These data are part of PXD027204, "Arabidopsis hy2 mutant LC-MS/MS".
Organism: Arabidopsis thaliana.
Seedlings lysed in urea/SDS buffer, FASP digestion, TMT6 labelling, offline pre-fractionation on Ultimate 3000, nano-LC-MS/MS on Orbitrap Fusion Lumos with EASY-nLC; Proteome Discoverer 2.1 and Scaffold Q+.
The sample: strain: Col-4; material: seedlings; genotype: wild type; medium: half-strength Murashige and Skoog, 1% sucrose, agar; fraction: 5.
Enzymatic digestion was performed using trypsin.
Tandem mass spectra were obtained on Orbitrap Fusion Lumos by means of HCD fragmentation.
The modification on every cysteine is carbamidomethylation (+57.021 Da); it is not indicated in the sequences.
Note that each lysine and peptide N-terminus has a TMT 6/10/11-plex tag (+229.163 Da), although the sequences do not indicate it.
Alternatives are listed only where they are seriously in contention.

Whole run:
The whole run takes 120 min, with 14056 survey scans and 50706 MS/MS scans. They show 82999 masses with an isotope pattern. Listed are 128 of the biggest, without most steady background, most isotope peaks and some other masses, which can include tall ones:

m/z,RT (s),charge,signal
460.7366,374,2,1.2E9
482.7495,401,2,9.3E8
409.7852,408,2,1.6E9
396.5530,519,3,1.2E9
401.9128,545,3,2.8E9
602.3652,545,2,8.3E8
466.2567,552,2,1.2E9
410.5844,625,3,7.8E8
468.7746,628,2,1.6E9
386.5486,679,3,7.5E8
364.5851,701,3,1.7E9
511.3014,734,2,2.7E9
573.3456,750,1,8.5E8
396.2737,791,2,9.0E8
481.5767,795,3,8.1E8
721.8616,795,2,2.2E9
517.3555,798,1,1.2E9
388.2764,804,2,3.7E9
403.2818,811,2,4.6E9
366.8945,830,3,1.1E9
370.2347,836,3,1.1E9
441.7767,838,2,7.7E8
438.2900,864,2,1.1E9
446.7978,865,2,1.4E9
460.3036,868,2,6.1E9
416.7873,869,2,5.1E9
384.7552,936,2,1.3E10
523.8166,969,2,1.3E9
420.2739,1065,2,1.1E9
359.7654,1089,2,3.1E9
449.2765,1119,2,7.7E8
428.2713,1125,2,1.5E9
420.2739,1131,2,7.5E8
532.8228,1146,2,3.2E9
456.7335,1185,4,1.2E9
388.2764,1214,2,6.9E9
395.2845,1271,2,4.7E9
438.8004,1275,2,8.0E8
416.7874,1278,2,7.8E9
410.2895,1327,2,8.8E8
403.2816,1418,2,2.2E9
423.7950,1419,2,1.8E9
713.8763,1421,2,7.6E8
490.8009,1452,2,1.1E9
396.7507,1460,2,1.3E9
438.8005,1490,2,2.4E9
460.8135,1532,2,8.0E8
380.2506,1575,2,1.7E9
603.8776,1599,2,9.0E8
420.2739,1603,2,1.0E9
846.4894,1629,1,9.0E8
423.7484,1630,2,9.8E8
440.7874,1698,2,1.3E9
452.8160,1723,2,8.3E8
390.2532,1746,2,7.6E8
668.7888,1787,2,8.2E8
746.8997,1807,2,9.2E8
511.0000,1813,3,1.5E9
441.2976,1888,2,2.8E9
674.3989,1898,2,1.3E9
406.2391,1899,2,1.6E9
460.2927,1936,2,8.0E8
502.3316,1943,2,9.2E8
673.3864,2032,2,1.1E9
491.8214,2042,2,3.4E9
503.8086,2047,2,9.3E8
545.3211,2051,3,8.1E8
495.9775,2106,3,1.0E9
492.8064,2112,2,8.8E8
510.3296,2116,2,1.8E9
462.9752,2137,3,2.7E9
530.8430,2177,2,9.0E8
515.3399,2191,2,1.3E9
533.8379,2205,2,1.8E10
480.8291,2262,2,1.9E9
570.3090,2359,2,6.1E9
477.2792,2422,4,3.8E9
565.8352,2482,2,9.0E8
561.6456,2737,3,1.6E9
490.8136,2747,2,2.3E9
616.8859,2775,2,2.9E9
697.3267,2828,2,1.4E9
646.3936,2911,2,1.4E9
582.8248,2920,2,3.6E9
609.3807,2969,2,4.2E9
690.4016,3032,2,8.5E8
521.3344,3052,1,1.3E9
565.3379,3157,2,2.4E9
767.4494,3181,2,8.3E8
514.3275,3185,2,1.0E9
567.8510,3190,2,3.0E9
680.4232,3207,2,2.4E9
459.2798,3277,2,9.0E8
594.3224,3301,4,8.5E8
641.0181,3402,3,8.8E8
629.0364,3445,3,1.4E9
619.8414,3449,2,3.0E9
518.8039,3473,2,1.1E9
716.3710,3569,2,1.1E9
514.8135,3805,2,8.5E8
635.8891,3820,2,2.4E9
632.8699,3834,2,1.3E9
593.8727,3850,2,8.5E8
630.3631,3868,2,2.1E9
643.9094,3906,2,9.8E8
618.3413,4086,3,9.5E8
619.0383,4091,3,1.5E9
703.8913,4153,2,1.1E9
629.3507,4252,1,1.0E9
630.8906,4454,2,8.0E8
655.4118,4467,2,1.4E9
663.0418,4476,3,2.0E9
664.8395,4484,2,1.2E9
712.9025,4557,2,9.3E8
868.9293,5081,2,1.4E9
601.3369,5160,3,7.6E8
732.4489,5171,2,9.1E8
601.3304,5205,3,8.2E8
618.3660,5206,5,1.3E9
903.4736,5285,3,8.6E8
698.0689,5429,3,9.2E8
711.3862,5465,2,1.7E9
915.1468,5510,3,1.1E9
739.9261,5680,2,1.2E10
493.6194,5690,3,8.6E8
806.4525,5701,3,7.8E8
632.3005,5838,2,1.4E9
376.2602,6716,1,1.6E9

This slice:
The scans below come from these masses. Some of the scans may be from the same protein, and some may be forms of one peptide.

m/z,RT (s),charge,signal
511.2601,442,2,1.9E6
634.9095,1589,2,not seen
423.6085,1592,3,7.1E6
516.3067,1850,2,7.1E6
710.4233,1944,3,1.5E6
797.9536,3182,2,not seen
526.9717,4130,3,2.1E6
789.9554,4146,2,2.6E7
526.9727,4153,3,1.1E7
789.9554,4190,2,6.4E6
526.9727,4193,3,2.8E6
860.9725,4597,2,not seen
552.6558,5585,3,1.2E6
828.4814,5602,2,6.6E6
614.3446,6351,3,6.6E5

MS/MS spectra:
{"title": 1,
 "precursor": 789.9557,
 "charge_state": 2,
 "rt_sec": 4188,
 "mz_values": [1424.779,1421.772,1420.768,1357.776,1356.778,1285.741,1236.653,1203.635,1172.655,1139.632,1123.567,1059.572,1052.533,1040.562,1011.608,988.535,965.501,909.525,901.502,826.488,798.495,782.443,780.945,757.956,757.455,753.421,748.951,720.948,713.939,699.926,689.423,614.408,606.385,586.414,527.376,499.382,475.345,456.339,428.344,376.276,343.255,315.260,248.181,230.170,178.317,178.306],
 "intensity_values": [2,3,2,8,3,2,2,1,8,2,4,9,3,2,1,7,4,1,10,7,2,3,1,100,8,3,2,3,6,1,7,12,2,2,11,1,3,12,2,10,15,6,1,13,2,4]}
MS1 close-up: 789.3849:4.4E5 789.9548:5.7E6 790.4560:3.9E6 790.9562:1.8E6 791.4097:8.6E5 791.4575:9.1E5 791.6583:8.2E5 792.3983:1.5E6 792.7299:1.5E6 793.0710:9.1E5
Possible peptides:
1) LIASPDM[Oxidation]MVK: high
Source protein: Large ribosomal subunit protein uL1c (RPL1, Q9LY66)
Peak labels:
- y1, 376.276
- y2, 475.345
- y3, 606.385
- y4, 753.421
- y6, 965.501
- y7, 1052.533
- y8, 1123.567
- y9, 1236.653
- b1, 343.255
- b2, 456.339
- b3, 527.376
- b4, 614.408
- b6, 826.488
- b9, 1203.635
- y4-CH4SO, 689.423
- y6-CH4SO, 901.502
- y7-CH4SO, 988.535
- y8-CH4SO, 1059.572
- y9-CH4SO, 1172.655
- b7-CH4SO, 909.525
- b8-CH4SO, 1040.562
- b9-CH4SO, 1139.632
- a1, 315.260
- a2, 428.344
- a3, 499.382
- a4, 586.414
- a6, 798.495
- precursor-CH4SO++, 757.956
- precursor-H2O++, 780.945
- intact tag, 230.170

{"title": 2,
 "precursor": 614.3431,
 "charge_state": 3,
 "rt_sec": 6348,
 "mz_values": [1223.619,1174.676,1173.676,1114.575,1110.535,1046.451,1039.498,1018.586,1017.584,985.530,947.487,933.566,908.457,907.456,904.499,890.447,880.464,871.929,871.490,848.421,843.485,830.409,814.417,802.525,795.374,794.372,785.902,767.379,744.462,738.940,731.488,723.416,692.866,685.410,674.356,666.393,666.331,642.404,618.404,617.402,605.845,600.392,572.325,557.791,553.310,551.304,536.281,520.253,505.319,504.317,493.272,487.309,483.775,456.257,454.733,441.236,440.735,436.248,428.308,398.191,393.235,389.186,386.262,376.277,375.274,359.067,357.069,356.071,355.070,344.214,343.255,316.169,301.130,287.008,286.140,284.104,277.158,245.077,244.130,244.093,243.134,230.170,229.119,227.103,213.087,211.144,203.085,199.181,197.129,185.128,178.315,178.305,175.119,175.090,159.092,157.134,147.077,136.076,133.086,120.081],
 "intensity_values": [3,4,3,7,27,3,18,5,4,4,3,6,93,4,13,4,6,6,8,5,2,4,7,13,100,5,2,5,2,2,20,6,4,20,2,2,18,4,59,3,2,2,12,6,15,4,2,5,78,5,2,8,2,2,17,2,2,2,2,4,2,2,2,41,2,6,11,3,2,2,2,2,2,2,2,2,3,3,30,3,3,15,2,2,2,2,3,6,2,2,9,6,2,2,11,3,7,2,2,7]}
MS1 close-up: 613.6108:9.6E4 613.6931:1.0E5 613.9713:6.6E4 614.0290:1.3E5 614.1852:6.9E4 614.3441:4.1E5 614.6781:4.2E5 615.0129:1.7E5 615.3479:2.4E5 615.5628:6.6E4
Possible peptides:
1) YSADEIMALLEK: very high
Source protein: DNA replication licensing factor MCM3 (MCM3, Q9FL33)
Peak labels:
- y1, 376.277
- y2, 505.319
- y3, 618.404
- y4, 731.488
- y5, 802.525
- y6, 933.566
- b1, 393.235
- b3, 551.304
- b4, 666.331
- b5, 795.374
- b6, 908.457
- b7, 1039.498
- b8, 1110.535
- b9, 1223.619
- y2-H2O, 487.309
- y3-H2O, 600.392
- b6-H2O, 890.447
- a5, 767.379
- a6, 880.464
- internal-AL-CO, 157.134
- internal-MA-CO, 175.090
- internal-AL, 185.128
- internal-MA, 203.085
- internal-EI, 243.134
- internal-DE, 245.077
- internal-IMA, 316.169
- imm. Y, 136.076
- intact tag, 230.170

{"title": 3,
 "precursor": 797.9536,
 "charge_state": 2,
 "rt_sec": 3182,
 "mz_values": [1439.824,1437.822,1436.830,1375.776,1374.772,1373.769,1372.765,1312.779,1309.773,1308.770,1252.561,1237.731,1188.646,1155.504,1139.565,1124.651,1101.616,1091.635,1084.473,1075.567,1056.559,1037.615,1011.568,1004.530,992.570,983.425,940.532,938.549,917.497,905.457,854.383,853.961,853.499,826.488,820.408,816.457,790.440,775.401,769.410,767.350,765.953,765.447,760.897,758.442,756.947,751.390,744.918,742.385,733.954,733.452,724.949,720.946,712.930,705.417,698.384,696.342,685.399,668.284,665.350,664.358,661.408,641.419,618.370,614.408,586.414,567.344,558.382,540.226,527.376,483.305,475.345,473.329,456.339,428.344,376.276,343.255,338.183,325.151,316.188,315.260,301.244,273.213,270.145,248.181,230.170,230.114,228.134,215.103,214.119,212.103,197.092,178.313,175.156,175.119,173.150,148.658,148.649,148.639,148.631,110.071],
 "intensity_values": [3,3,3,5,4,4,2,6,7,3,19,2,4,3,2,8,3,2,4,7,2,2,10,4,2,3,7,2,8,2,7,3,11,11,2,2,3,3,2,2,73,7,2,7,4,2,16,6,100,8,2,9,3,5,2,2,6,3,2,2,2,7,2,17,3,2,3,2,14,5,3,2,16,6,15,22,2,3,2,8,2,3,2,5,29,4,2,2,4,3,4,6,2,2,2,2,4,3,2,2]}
Relative to scan 1, this peptide measures about 16.00 Da heavier. The peaks in common include that scan's b1, b2, b3, b4, b6, y1 and y2. Moved by the same mass: that scan's y4 to 769.410, y8 to 1139.565.
Possible peptides:
1) LIASPDM[Oxidation]M[Oxidation]VK: very high
Source protein: Large ribosomal subunit protein uL1c (RPL1, Q9LY66)
Peak labels:
- y1, 376.276
- y2, 475.345
- y4, 769.410
- y8, 1139.565
- b1, 343.255
- b2, 456.339
- b3, 527.376
- b4, 614.408
- b6, 826.488
- y3-CH4SO, 558.382
- y4-CH4SO, 705.417
- y6-CH4SO, 917.497
- y7-CH4SO, 1004.530
- y8-CH4SO, 1075.567
- y9-CH4SO, 1188.646
- b8-CH4SO, 1056.559
- a1, 315.260
- a2, 428.344
- a4, 586.414
- precursor-CH4SO++, 765.953
- intact tag, 230.170

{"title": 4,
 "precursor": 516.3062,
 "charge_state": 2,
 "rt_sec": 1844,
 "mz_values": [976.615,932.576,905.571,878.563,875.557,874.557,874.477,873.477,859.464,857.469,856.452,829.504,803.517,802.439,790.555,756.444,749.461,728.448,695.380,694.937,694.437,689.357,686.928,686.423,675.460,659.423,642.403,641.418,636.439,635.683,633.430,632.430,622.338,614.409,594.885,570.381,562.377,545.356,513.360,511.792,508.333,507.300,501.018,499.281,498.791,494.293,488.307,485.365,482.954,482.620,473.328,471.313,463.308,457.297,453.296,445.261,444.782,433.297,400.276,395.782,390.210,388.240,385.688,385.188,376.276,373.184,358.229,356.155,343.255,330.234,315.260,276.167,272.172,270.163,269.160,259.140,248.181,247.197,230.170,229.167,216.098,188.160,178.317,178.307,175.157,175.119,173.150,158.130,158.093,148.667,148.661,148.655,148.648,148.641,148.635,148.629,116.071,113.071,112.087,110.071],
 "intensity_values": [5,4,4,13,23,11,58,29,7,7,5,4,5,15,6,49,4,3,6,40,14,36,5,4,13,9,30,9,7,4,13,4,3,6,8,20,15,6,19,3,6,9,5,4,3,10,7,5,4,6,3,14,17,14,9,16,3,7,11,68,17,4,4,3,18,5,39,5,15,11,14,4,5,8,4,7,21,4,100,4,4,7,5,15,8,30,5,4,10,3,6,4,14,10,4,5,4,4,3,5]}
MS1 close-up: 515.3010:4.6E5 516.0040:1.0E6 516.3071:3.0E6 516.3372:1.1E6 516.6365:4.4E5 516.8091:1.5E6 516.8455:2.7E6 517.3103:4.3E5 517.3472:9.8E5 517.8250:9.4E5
Possible peptides:
1) IGLENTR: high
Source protein: Dihydrofolate synthetase (DHFS, F4JYE9)
Peak labels:
- y1, 175.119
- y2, 276.167
- y3, 390.210
- y6, 689.357
- b1, 343.255
- b2, 400.276
- b3, 513.360
- b4, 642.403
- b5, 756.444
- y1-NH3, 158.093
- y2-NH3, 259.140
- y3-NH3, 373.184
- a1, 315.260
- a3, 485.365
- a4, 614.409
- a5, 728.448
- precursor-H2O++, 507.300
- imm. R-NH3, 112.087
- intact tag, 230.170

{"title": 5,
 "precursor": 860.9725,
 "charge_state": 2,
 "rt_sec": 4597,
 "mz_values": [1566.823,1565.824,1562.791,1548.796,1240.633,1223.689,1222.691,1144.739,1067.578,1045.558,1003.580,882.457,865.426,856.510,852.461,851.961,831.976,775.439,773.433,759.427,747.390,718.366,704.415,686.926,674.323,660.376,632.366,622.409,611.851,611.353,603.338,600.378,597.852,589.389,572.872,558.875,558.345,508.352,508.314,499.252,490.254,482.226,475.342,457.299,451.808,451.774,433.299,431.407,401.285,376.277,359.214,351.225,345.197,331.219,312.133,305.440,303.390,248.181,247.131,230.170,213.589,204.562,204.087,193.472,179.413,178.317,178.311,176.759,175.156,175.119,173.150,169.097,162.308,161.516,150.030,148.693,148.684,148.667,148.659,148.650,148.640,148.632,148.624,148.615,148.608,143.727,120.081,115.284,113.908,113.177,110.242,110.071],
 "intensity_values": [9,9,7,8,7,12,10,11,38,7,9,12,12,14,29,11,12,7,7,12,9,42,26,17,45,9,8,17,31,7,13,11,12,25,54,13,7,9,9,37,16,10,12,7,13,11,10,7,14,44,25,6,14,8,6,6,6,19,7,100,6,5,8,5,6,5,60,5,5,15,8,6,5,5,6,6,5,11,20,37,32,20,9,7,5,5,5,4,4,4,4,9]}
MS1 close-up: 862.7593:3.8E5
Possible peptides:
1) EMIDFKPPTAN: very high
Source protein: Large ribosomal subunit protein uL1c (RPL1, Q9LY66)
Peak labels:
- y5, 499.252
- y6, 856.510
- y7, 1003.580
- b1, 359.214
- b2, 490.254
- b3, 603.338
- b4, 718.366
- b6, 1222.691
- b6++, 611.851
- b7++, 660.376
- b9++, 759.427
- y5-NH3, 482.226
- a1, 331.219
- precursor-H2O++, 851.961
- precursor-NH3++, 852.461
- imm. F, 120.081
- intact tag, 230.170
- b6 M+1, 1223.689

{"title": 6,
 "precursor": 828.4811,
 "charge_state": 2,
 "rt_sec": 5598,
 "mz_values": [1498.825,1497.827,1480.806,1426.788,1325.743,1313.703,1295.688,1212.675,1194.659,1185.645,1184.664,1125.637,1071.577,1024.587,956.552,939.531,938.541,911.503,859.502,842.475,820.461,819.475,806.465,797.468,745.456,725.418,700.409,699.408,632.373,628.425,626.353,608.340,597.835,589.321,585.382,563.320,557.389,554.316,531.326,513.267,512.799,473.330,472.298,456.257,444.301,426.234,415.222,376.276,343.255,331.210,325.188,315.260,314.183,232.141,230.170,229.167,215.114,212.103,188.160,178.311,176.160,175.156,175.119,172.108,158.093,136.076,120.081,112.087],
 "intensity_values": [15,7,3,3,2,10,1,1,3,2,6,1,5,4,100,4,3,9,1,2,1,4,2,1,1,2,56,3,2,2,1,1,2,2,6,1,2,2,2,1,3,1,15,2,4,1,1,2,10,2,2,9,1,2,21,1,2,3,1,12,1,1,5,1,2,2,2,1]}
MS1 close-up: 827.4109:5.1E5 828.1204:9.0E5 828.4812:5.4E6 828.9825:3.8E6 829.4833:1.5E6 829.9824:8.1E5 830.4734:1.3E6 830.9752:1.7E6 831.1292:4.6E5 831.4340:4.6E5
Possible peptides:
1) IELDPNLTSLVGR: very high
Source protein: Casein kinase II subunit alpha-4, chloroplastic (CKA4, O64816)
Peak labels:
- y1, 175.119
- y2, 232.141
- y3, 331.210
- y5, 531.326
- y6, 632.373
- y7, 745.456
- y8, 859.502
- y9, 956.552
- y10, 1071.577
- y11, 1184.664
- y12, 1313.703
- b1, 343.255
- b2, 472.298
- b3, 585.382
- b4, 700.409
- b5, 797.468
- b6, 911.503
- b7, 1024.587
- b8, 1125.637
- b9, 1212.675
- b10, 1325.743
- y1-NH3, 158.093
- y2-NH3, 215.114
- y3-NH3, 314.183
- y8-NH3, 842.475
- y9-H2O, 938.541
- y9-NH3, 939.531
- y12-H2O, 1295.688
- b9-H2O, 1194.659
- a1, 315.260
- a3, 557.389
- precursor-H2O++, 819.475
- internal-PN, 212.103
- internal-PNL, 325.188
- internal-PNLT, 426.234
- internal-PNLTS, 513.267
- internal-PNLTSL, 626.353
- imm. R-NH3, 112.087
- intact tag, 230.170

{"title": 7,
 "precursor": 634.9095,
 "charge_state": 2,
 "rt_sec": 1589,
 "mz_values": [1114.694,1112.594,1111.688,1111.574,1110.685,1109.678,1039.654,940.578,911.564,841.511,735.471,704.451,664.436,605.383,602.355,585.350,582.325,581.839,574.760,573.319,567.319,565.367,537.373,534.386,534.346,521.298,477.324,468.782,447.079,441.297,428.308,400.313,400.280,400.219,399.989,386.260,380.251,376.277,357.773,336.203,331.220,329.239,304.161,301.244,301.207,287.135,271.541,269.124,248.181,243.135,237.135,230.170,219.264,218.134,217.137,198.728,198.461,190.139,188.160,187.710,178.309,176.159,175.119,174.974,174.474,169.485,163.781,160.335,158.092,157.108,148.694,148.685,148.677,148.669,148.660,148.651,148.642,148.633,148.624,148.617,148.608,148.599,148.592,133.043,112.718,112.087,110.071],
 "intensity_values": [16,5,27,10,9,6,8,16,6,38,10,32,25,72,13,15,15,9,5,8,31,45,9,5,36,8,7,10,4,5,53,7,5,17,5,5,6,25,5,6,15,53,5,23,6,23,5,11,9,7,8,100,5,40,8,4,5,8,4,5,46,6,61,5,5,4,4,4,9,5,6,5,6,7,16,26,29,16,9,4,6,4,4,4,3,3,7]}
Possible peptides:
1) VVHVAGTK: very high
Source protein: Dihydrofolate synthetase (DHFS, F4JYE9)
Peak labels:
- y1, 376.277
- y2, 477.324
- y3, 534.346
- y4, 605.383
- y5, 704.451
- y6, 841.511
- y7, 940.578
- b1, 329.239
- b2, 428.308
- b3, 565.367
- b4, 664.436
- b5, 735.471
- a1, 301.244
- a2, 400.313
- a3, 537.373
- internal-VHV, 336.203
- imm. H, 110.071
- intact tag, 230.170

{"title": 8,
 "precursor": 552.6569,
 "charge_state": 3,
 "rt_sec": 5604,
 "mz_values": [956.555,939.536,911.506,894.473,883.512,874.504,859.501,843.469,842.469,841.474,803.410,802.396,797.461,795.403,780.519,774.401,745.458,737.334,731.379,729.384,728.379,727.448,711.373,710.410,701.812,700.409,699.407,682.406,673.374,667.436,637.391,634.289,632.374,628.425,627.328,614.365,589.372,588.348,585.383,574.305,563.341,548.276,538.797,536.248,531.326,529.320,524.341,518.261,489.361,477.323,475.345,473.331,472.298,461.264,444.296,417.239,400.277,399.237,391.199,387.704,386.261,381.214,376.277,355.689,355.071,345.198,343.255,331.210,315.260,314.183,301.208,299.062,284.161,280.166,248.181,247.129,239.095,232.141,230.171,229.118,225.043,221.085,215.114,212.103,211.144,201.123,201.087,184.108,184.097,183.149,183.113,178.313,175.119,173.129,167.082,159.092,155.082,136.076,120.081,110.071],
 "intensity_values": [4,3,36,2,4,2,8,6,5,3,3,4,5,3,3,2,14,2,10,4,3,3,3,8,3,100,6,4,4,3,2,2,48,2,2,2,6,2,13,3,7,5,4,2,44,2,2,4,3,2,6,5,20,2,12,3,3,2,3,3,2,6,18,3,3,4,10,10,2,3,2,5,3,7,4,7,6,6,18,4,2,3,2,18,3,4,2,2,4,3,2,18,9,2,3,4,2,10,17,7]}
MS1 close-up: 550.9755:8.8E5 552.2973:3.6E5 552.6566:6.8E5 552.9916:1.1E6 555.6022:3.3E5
The same neutral mass as scan 6, at another charge and at about the same time. Shared peaks include that scan's y1, y2, y3, y5, y6, y7, y8 and y9.
Possible peptides:
1) IELDPNLTSLVGR: very high
Source protein: Casein kinase II subunit alpha-4, chloroplastic (CKA4, O64816)
Peak labels:
- y1, 175.119
- y2, 232.141
- y3, 331.210
- y4, 444.296
- y5, 531.326
- y6, 632.374
- y7, 745.458
- y8, 859.501
- y9, 956.555
- b1, 343.255
- b2, 472.298
- b3, 585.383
- b4, 700.409
- b5, 797.461
- b6, 911.506
- y2-NH3, 215.114
- y3-NH3, 314.183
- y6-H2O, 614.365
- y7-H2O, 727.448
- y8-NH3, 842.469
- y9-NH3, 939.536
- b6-NH3, 894.473
- a1, 315.260
- a6, 883.512
- internal-SL-CO, 173.129
- internal-SL-H2O, 183.113
- internal-PN-CO, 184.108
- internal-SL, 201.123
- internal-PN, 212.103
- internal-LD, 229.118
- intact tag, 230.171

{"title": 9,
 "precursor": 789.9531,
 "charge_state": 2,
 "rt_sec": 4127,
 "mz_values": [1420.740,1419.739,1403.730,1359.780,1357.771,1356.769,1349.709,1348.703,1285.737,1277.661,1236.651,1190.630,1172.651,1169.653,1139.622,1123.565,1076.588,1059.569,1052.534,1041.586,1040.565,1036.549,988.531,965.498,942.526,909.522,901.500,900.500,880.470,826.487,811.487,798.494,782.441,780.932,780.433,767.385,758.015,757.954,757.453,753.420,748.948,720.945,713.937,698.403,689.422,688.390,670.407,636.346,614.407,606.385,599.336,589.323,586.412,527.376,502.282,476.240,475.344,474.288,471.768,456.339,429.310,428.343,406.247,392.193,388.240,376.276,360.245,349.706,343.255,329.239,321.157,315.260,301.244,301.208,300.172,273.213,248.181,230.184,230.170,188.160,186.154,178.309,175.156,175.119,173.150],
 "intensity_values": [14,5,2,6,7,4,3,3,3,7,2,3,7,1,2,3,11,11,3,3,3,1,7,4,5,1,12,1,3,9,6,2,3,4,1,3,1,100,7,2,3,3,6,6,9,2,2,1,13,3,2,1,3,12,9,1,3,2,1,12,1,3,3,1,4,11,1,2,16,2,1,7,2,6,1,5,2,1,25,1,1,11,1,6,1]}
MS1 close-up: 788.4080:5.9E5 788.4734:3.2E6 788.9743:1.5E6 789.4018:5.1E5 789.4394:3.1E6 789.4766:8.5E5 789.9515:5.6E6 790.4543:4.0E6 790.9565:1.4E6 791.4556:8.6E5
Same precursor as scan 1. Recurring here: that scan's y1, y2, y3, y4, y6, y7, y8 and y9.
Possible peptides:
1) LIASPDM[Oxidation]MVK: high
2) LIASPDMM[Oxidation]VK: very low
The site of the modification is ambiguous.
Source protein: Large ribosomal subunit protein uL1c (RPL1, Q9LY66)
Peak labels, taking the likeliest candidate:
- y1, 376.276
- y2, 475.344
- y3, 606.385
- y4, 753.420
- y6, 965.498
- y7, 1052.534
- y8, 1123.565
- y9, 1236.651
- b1, 343.255
- b2, 456.339
- b3, 527.376
- b4, 614.407
- b6, 826.487
- y4-CH4SO, 689.422
- y6-CH4SO, 901.500
- y7-CH4SO, 988.531
- y8-CH4SO, 1059.569
- y9-CH4SO, 1172.651
- b7-CH4SO, 909.522
- b8-CH4SO, 1040.565
- a1, 315.260
- a2, 428.343
- a4, 586.412
- a6, 798.494
- precursor-CH4SO++, 757.954
- intact tag, 230.170
Likely interfering peptide: ASNPVIMVQAYR, 2+, precursor 789.44. Ions: y1 175.119, b2 388.240, b3 502.282, b4 599.336, y5 636.346, b5 698.403, y6 767.385, b6 811.487, y7 880.470, b7 942.526, y9 1076.588, b9 1169.653, y10 1190.630, y11 1277.661

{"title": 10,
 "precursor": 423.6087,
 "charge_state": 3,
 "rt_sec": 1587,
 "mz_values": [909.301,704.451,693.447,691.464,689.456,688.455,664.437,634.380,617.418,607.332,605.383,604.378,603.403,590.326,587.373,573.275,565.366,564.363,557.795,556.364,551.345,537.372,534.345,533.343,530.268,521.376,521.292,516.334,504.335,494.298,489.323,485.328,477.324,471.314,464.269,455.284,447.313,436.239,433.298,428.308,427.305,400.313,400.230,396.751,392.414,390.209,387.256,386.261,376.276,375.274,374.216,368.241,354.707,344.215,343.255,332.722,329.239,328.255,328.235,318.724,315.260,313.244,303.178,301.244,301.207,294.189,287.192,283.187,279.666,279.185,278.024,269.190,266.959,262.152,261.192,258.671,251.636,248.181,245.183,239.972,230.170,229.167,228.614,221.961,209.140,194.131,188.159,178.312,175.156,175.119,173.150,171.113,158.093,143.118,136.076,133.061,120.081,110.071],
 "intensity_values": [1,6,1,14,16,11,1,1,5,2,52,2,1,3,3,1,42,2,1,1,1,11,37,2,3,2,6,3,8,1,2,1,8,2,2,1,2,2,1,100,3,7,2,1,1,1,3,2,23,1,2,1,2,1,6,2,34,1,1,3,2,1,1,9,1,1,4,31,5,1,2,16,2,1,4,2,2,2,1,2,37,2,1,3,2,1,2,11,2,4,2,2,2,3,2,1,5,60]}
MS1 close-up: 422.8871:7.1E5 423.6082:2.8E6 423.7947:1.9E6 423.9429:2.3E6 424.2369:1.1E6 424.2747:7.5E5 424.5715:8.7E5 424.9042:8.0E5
The same neutral mass as scan 7, at another charge and at about the same time. Recurring here: that scan's b2, b3, b4, y1, y2, y3, y4 and y5.
Possible peptides:
1) VVHVAGTK: very high
Source protein: Dihydrofolate synthetase (DHFS, F4JYE9)
Peak labels:
- y1, 376.276
- y2, 477.324
- y3, 534.345
- y4, 605.383
- y5, 704.451
- b1, 329.239
- b2, 428.308
- b3, 565.366
- b3++, 283.187
- b4, 664.437
- b4++, 332.722
- b5++, 368.241
- b6++, 396.751
- y3-H2O, 516.334
- y3-H2O++, 258.671
- y4-H2O, 587.373
- y4-H2O++, 294.189
- y5-NH3++, 344.215
- a1, 301.244
- a2, 400.313
- a3, 537.372
- internal-VA-CO, 143.118
- internal-VA, 171.113
- imm. H, 110.071
- intact tag, 230.170

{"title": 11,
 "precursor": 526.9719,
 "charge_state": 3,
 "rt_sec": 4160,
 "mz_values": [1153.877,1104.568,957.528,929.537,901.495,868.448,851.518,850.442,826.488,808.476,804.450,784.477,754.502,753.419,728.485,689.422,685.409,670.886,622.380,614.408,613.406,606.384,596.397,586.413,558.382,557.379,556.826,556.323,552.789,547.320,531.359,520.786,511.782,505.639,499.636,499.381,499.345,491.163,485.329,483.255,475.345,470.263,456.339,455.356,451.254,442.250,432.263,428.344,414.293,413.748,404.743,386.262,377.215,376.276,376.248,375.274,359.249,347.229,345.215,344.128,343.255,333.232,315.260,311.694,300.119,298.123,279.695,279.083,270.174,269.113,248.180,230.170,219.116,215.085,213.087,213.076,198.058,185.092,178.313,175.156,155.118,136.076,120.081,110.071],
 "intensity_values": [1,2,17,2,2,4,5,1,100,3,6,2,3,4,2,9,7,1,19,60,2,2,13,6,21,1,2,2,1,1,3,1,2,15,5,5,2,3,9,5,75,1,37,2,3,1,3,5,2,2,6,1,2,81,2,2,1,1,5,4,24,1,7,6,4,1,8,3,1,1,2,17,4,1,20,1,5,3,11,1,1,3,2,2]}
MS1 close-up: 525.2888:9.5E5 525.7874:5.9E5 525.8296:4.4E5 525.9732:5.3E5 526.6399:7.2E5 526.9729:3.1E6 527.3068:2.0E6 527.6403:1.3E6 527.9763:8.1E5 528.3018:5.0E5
The same neutral mass as scan 9, in a different charge state. A modification may sit on another residue here, which would move the fragments between the two sites. Shared peaks include scan 9's b1, b2, b4, b6, y1, y2 and y4.
Possible peptides:
1) LIASPDMM[Oxidation]VK: very high
Source protein: Large ribosomal subunit protein uL1c (RPL1, Q9LY66)
Peak labels:
- y1, 376.276
- y2, 475.345
- y3, 622.380
- y3++, 311.694
- y4, 753.419
- y4++, 377.215
- y5, 868.448
- y6++, 483.255
- b1, 343.255
- b2, 456.339
- b4, 614.408
- b6, 826.488
- b7, 957.528
- b8, 1104.568
- y1-NH3, 359.249
- y3-CH4SO, 558.382
- y3-CH4SO++, 279.695
- y4-CH4SO, 689.422
- y4-CH4SO++, 345.215
- y5-CH4SO, 804.450
- y5-H2O, 850.442
- y6-CH4SO++, 451.254
- b4-H2O, 596.397
- b6-H2O, 808.476
- a1, 315.260
- a2, 428.344
- a3, 499.381
- a4, 586.413
- a7, 929.537
- precursor-CH4SO+++, 505.639
- internal-SP, 185.092
- internal-PD, 213.087
- internal-MM[Oxidation], 279.083
- internal-SPD, 300.119
- internal-PDM, 344.128
- internal-PDMM[Oxidation], 491.163
- intact tag, 230.170

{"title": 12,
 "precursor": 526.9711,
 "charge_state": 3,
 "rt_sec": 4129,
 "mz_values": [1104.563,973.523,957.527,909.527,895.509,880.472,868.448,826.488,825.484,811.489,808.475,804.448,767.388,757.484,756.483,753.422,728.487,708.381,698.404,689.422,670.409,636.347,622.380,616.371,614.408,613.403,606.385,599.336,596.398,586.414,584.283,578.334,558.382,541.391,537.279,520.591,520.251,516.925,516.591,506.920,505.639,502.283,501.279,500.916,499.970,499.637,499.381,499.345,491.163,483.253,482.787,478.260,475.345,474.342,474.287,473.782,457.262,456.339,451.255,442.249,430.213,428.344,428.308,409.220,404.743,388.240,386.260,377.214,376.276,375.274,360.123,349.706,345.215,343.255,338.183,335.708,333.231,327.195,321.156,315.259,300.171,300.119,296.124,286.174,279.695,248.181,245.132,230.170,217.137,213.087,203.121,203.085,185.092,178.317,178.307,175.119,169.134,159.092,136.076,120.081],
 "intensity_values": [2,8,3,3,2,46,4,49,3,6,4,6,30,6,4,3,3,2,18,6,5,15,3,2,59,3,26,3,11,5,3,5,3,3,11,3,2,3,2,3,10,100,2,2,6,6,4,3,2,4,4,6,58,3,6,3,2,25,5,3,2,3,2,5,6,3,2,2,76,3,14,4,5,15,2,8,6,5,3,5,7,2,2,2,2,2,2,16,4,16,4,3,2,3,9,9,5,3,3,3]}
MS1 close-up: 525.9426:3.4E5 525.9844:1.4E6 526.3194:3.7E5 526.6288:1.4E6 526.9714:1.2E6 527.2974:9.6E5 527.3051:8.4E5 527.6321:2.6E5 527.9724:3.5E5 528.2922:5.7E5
The same neutral mass as scan 9, in a different charge state and at about the same time. Recurring here: that scan's b1, b2, b4, b6, y1, y2, y3 and y4.
Possible peptides:
1) LIASPDM[Oxidation]MVK: high
2) LIASPDMM[Oxidation]VK: very low
The site of the modification is ambiguous.
Source protein: Large ribosomal subunit protein uL1c (RPL1, Q9LY66)
Peak labels, taking the likeliest candidate:
- y1, 376.276
- y2, 475.345
- y3, 606.385
- y4, 753.422
- y4++, 377.214
- y5, 868.448
- y6++, 483.253
- b1, 343.255
- b2, 456.339
- b4, 614.408
- b6, 826.488
- b7, 973.523
- b8, 1104.563
- y4-CH4SO, 689.422
- y4-CH4SO++, 345.215
- y5-CH4SO, 804.448
- y6-CH4SO++, 451.255
- b4-H2O, 596.398
- b6-H2O, 808.475
- b7-CH4SO, 909.527
- a1, 315.259
- a2, 428.344
- a3, 499.381
- a4, 586.414
- precursor-CH4SO+++, 505.639
- internal-SPD, 300.119
- internal-PDM[Oxidation], 360.123
- internal-PDM[Oxidation]M, 491.163
- intact tag, 230.170
Likely interfering peptide: ASNPVIMVQAYR, 3+, precursor 526.63. Ions: y1 175.119, y2 338.183, b2 388.240, y3 409.220, b3 502.283, y4 537.279, b4 599.336, y5 636.347, b5 698.404, y6 767.388, b6 811.489, y7 880.472

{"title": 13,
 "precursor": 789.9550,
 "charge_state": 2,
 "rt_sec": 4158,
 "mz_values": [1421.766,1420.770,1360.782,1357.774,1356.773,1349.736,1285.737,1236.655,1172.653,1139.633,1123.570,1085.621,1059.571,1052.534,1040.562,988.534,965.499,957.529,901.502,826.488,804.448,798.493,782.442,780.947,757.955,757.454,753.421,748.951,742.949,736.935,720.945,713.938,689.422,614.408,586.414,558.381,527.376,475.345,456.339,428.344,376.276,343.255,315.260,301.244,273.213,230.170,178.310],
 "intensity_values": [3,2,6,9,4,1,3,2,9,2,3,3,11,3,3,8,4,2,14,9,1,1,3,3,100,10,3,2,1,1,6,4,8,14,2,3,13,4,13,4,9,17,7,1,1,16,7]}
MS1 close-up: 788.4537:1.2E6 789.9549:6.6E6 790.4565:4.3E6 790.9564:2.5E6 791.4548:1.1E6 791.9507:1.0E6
Same precursor as scan 1. A modification may sit on another residue here, which would move the fragments between the two sites. Recurring here: scan 1's b6, y1, y2, y4, y6, y7, y8 and y9.
Possible peptides:
1) LIASPDMM[Oxidation]VK: high
Source protein: Large ribosomal subunit protein uL1c (RPL1, Q9LY66)
Peak labels:
- y1, 376.276
- y2, 475.345
- y4, 753.421
- y6, 965.499
- y7, 1052.534
- y8, 1123.570
- y9, 1236.655
- b1, 343.255
- b2, 456.339
- b3, 527.376
- b4, 614.408
- b6, 826.488
- b7, 957.529
- y3-CH4SO, 558.381
- y4-CH4SO, 689.422
- y5-CH4SO, 804.448
- y6-CH4SO, 901.502
- y7-CH4SO, 988.534
- y8-CH4SO, 1059.571
- y9-CH4SO, 1172.653
- b8-CH4SO, 1040.562
- b9-CH4SO, 1139.633
- a1, 315.260
- a2, 428.344
- a4, 586.414
- a6, 798.493
- precursor-CH4SO++, 757.955
- precursor-H2O++, 780.947
- intact tag, 230.170

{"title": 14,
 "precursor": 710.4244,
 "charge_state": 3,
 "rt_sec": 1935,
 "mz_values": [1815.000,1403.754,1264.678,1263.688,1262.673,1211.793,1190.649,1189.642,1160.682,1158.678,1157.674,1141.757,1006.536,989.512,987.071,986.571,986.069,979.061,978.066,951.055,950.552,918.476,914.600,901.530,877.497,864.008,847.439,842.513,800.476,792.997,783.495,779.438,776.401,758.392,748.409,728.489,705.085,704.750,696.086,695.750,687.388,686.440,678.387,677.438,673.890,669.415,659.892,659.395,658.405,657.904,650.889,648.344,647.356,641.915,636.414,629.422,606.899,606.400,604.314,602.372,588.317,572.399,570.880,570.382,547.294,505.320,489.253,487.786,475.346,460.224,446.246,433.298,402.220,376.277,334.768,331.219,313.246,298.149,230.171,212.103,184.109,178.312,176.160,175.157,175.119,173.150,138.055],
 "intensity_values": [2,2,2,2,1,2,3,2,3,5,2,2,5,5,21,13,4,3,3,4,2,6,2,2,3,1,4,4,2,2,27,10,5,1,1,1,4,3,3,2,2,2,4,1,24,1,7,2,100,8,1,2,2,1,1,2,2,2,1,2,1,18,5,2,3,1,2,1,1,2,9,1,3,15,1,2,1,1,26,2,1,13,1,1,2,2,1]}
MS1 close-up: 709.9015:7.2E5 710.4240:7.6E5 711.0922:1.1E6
Possible peptides:
1) TDTTQAAAKPNPVK: very high
Source protein: Uncharacterized protein T13M11.5 (T13M11.5, Q9SYA5)
Peak labels:
- y1, 376.277
- y2, 475.346
- y3, 572.399
- y4, 686.440
- y5, 783.495
- y6++, 570.880
- y7, 1211.793
- y7++, 606.400
- y8++, 641.915
- y9++, 677.438
- y12++, 842.513
- b1, 331.219
- b2, 446.246
- b3, 547.294
- b4, 648.344
- b5, 776.401
- b6, 847.439
- b7, 918.476
- b8, 989.512
- b9++, 673.890
- b11++, 779.438
- b13++, 877.497
- y4-NH3, 669.415
- b5-H2O, 758.392
- a5, 748.409
- precursor-NH3+++, 704.750
- intact tag, 230.171
- y7++ M+1, 606.899
- precursor-NH3+++ M+1, 705.085

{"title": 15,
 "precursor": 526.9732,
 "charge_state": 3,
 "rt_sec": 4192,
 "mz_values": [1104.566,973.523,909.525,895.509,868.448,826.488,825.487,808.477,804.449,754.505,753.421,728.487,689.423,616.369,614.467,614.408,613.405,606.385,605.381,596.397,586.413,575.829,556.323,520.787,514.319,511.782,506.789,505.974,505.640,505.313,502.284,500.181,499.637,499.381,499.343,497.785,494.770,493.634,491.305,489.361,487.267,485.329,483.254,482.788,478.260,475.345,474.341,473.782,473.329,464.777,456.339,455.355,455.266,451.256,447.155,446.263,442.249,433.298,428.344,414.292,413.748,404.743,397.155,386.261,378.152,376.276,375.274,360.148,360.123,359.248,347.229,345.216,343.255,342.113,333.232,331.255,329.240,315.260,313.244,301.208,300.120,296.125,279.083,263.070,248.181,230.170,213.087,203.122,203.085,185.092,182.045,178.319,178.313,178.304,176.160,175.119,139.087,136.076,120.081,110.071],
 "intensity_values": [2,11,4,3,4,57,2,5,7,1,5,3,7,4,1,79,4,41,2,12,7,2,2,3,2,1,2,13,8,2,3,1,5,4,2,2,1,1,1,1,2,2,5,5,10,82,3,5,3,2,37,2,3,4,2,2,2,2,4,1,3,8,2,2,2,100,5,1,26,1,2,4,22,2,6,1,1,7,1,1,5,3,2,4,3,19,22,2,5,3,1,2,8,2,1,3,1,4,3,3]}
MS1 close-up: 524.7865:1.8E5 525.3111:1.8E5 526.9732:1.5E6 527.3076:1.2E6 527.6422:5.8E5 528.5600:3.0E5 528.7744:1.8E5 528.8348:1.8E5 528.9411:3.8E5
Same neutral mass as scan 1, in a different charge state and at about the same time. Recurring here: that scan's b1, b2, b4, b6, y1, y2, y3 and y4.
Possible peptides:
1) LIASPDM[Oxidation]MVK: very high
Source protein: Large ribosomal subunit protein uL1c (RPL1, Q9LY66)
Peak labels:
- y1, 376.276
- y2, 475.345
- y3, 606.385
- y4, 753.421
- y5, 868.448
- y6++, 483.254
- b1, 343.255
- b2, 456.339
- b4, 614.408
- b6, 826.488
- b7, 973.523
- b8, 1104.566
- y1-NH3, 359.248
- y4-CH4SO, 689.423
- y5-CH4SO, 804.449
- y6-CH4SO++, 451.256
- b4-H2O, 596.397
- b6-H2O, 808.477
- b7-CH4SO, 909.525
- a1, 315.260
- a2, 428.344
- a3, 499.381
- a4, 586.413
- precursor-CH4SO+++, 505.640
- internal-SP, 185.092
- internal-PD, 213.087
- internal-DM[Oxidation], 263.070
- internal-M[Oxidation]M, 279.083
- internal-SPD, 300.120
- internal-PDM[Oxidation], 360.123
- internal-M[Oxidation]MV, 378.152
- internal-SPDM[Oxidation], 447.155
- intact tag, 230.170
- precursor-CH4SO+++ M+1, 505.974

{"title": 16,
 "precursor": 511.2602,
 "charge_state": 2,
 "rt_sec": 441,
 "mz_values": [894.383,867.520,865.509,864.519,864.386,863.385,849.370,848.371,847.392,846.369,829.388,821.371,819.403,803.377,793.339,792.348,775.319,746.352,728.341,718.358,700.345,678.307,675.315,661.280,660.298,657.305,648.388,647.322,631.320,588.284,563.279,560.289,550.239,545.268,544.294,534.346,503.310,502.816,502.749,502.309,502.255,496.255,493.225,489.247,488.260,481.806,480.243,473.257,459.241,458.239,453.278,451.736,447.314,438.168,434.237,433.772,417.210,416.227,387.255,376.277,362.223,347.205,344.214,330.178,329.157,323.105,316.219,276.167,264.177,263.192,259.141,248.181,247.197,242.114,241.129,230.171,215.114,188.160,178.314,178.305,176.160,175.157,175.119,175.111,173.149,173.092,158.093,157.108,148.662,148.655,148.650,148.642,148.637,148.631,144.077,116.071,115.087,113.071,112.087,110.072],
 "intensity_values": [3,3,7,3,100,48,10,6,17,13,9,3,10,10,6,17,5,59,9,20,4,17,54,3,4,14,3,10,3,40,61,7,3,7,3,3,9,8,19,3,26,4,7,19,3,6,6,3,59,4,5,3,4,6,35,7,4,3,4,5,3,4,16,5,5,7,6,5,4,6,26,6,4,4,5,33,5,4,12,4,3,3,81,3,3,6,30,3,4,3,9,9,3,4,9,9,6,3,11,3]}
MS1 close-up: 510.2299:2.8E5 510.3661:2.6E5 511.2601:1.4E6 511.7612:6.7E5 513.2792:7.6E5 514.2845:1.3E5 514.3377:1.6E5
Possible peptides:
1) NDESATR: very high
Source protein: Uncharacterized protein At2g25800 (At2g25800, O82317)
Peak labels:
- y1, 175.119
- y2, 276.167
- y3, 347.205
- y4, 434.237
- y5, 563.279
- y6, 678.307
- b1, 344.214
- b2, 459.241
- b3, 588.284
- b4, 675.315
- b5, 746.352
- y1-H2O, 157.108
- y1-NH3, 158.093
- y2-NH3, 259.141
- y3-NH3, 330.178
- y4-H2O, 416.227
- y4-NH3, 417.210
- y5-H2O, 545.268
- y6-H2O, 660.298
- y6-NH3, 661.280
- b4-H2O, 657.305
- b5-H2O, 728.341
- b6-H2O, 829.388
- a1, 316.219
- a3, 560.289
- a4, 647.322
- a5, 718.358
- precursor-H2O++, 502.255
- precursor-NH3++, 502.749
- internal-AT, 173.092
- imm. R-NH3, 112.087
- intact tag, 230.171

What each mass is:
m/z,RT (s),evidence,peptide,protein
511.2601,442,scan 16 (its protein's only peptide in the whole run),NDESATR,Uncharacterized protein At2g25800 (O82317) (rests on one peptide)
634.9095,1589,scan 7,VVHVAGTK,DHFS
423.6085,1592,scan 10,VVHVAGTK,DHFS
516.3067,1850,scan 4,IGLENTR,DHFS
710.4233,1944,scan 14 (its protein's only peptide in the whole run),TDTTQAAAKPNPVK,T13M11.5 (rests on one peptide)
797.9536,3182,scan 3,LIASPDM[Oxidation]M[Oxidation]VK,RPL1
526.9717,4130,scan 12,LIASPDM[Oxidation]MVK (site uncertain),RPL1
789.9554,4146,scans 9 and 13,LIASPDMM[Oxidation]VK,RPL1
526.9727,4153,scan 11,LIASPDMM[Oxidation]VK,RPL1
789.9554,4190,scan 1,LIASPDM[Oxidation]MVK,RPL1
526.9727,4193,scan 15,LIASPDM[Oxidation]MVK,RPL1
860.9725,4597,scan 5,EMIDFKPPTAN,RPL1
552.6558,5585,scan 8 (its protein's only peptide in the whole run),IELDPNLTSLVGR,CKA4 (rests on one peptide)
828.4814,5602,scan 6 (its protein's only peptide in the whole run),IELDPNLTSLVGR,CKA4 (rests on one peptide)
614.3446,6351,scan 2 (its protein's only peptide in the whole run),YSADEIMALLEK,MCM3 (rests on one peptide)

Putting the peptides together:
- Scans 1, 3, 5, 9, 11, 12, 13 and 15: 2 peptides of Large ribosomal subunit protein uL1c (RPL1, Q9LY66). These scans cover residues 222-231 and 336-346 of its 346 residues.
- Scans 4, 7 and 10: 2 peptides of Dihydrofolate synthetase (DHFS, F4JYE9). These scans cover residues 96-103 and 361-367 of its 530 residues.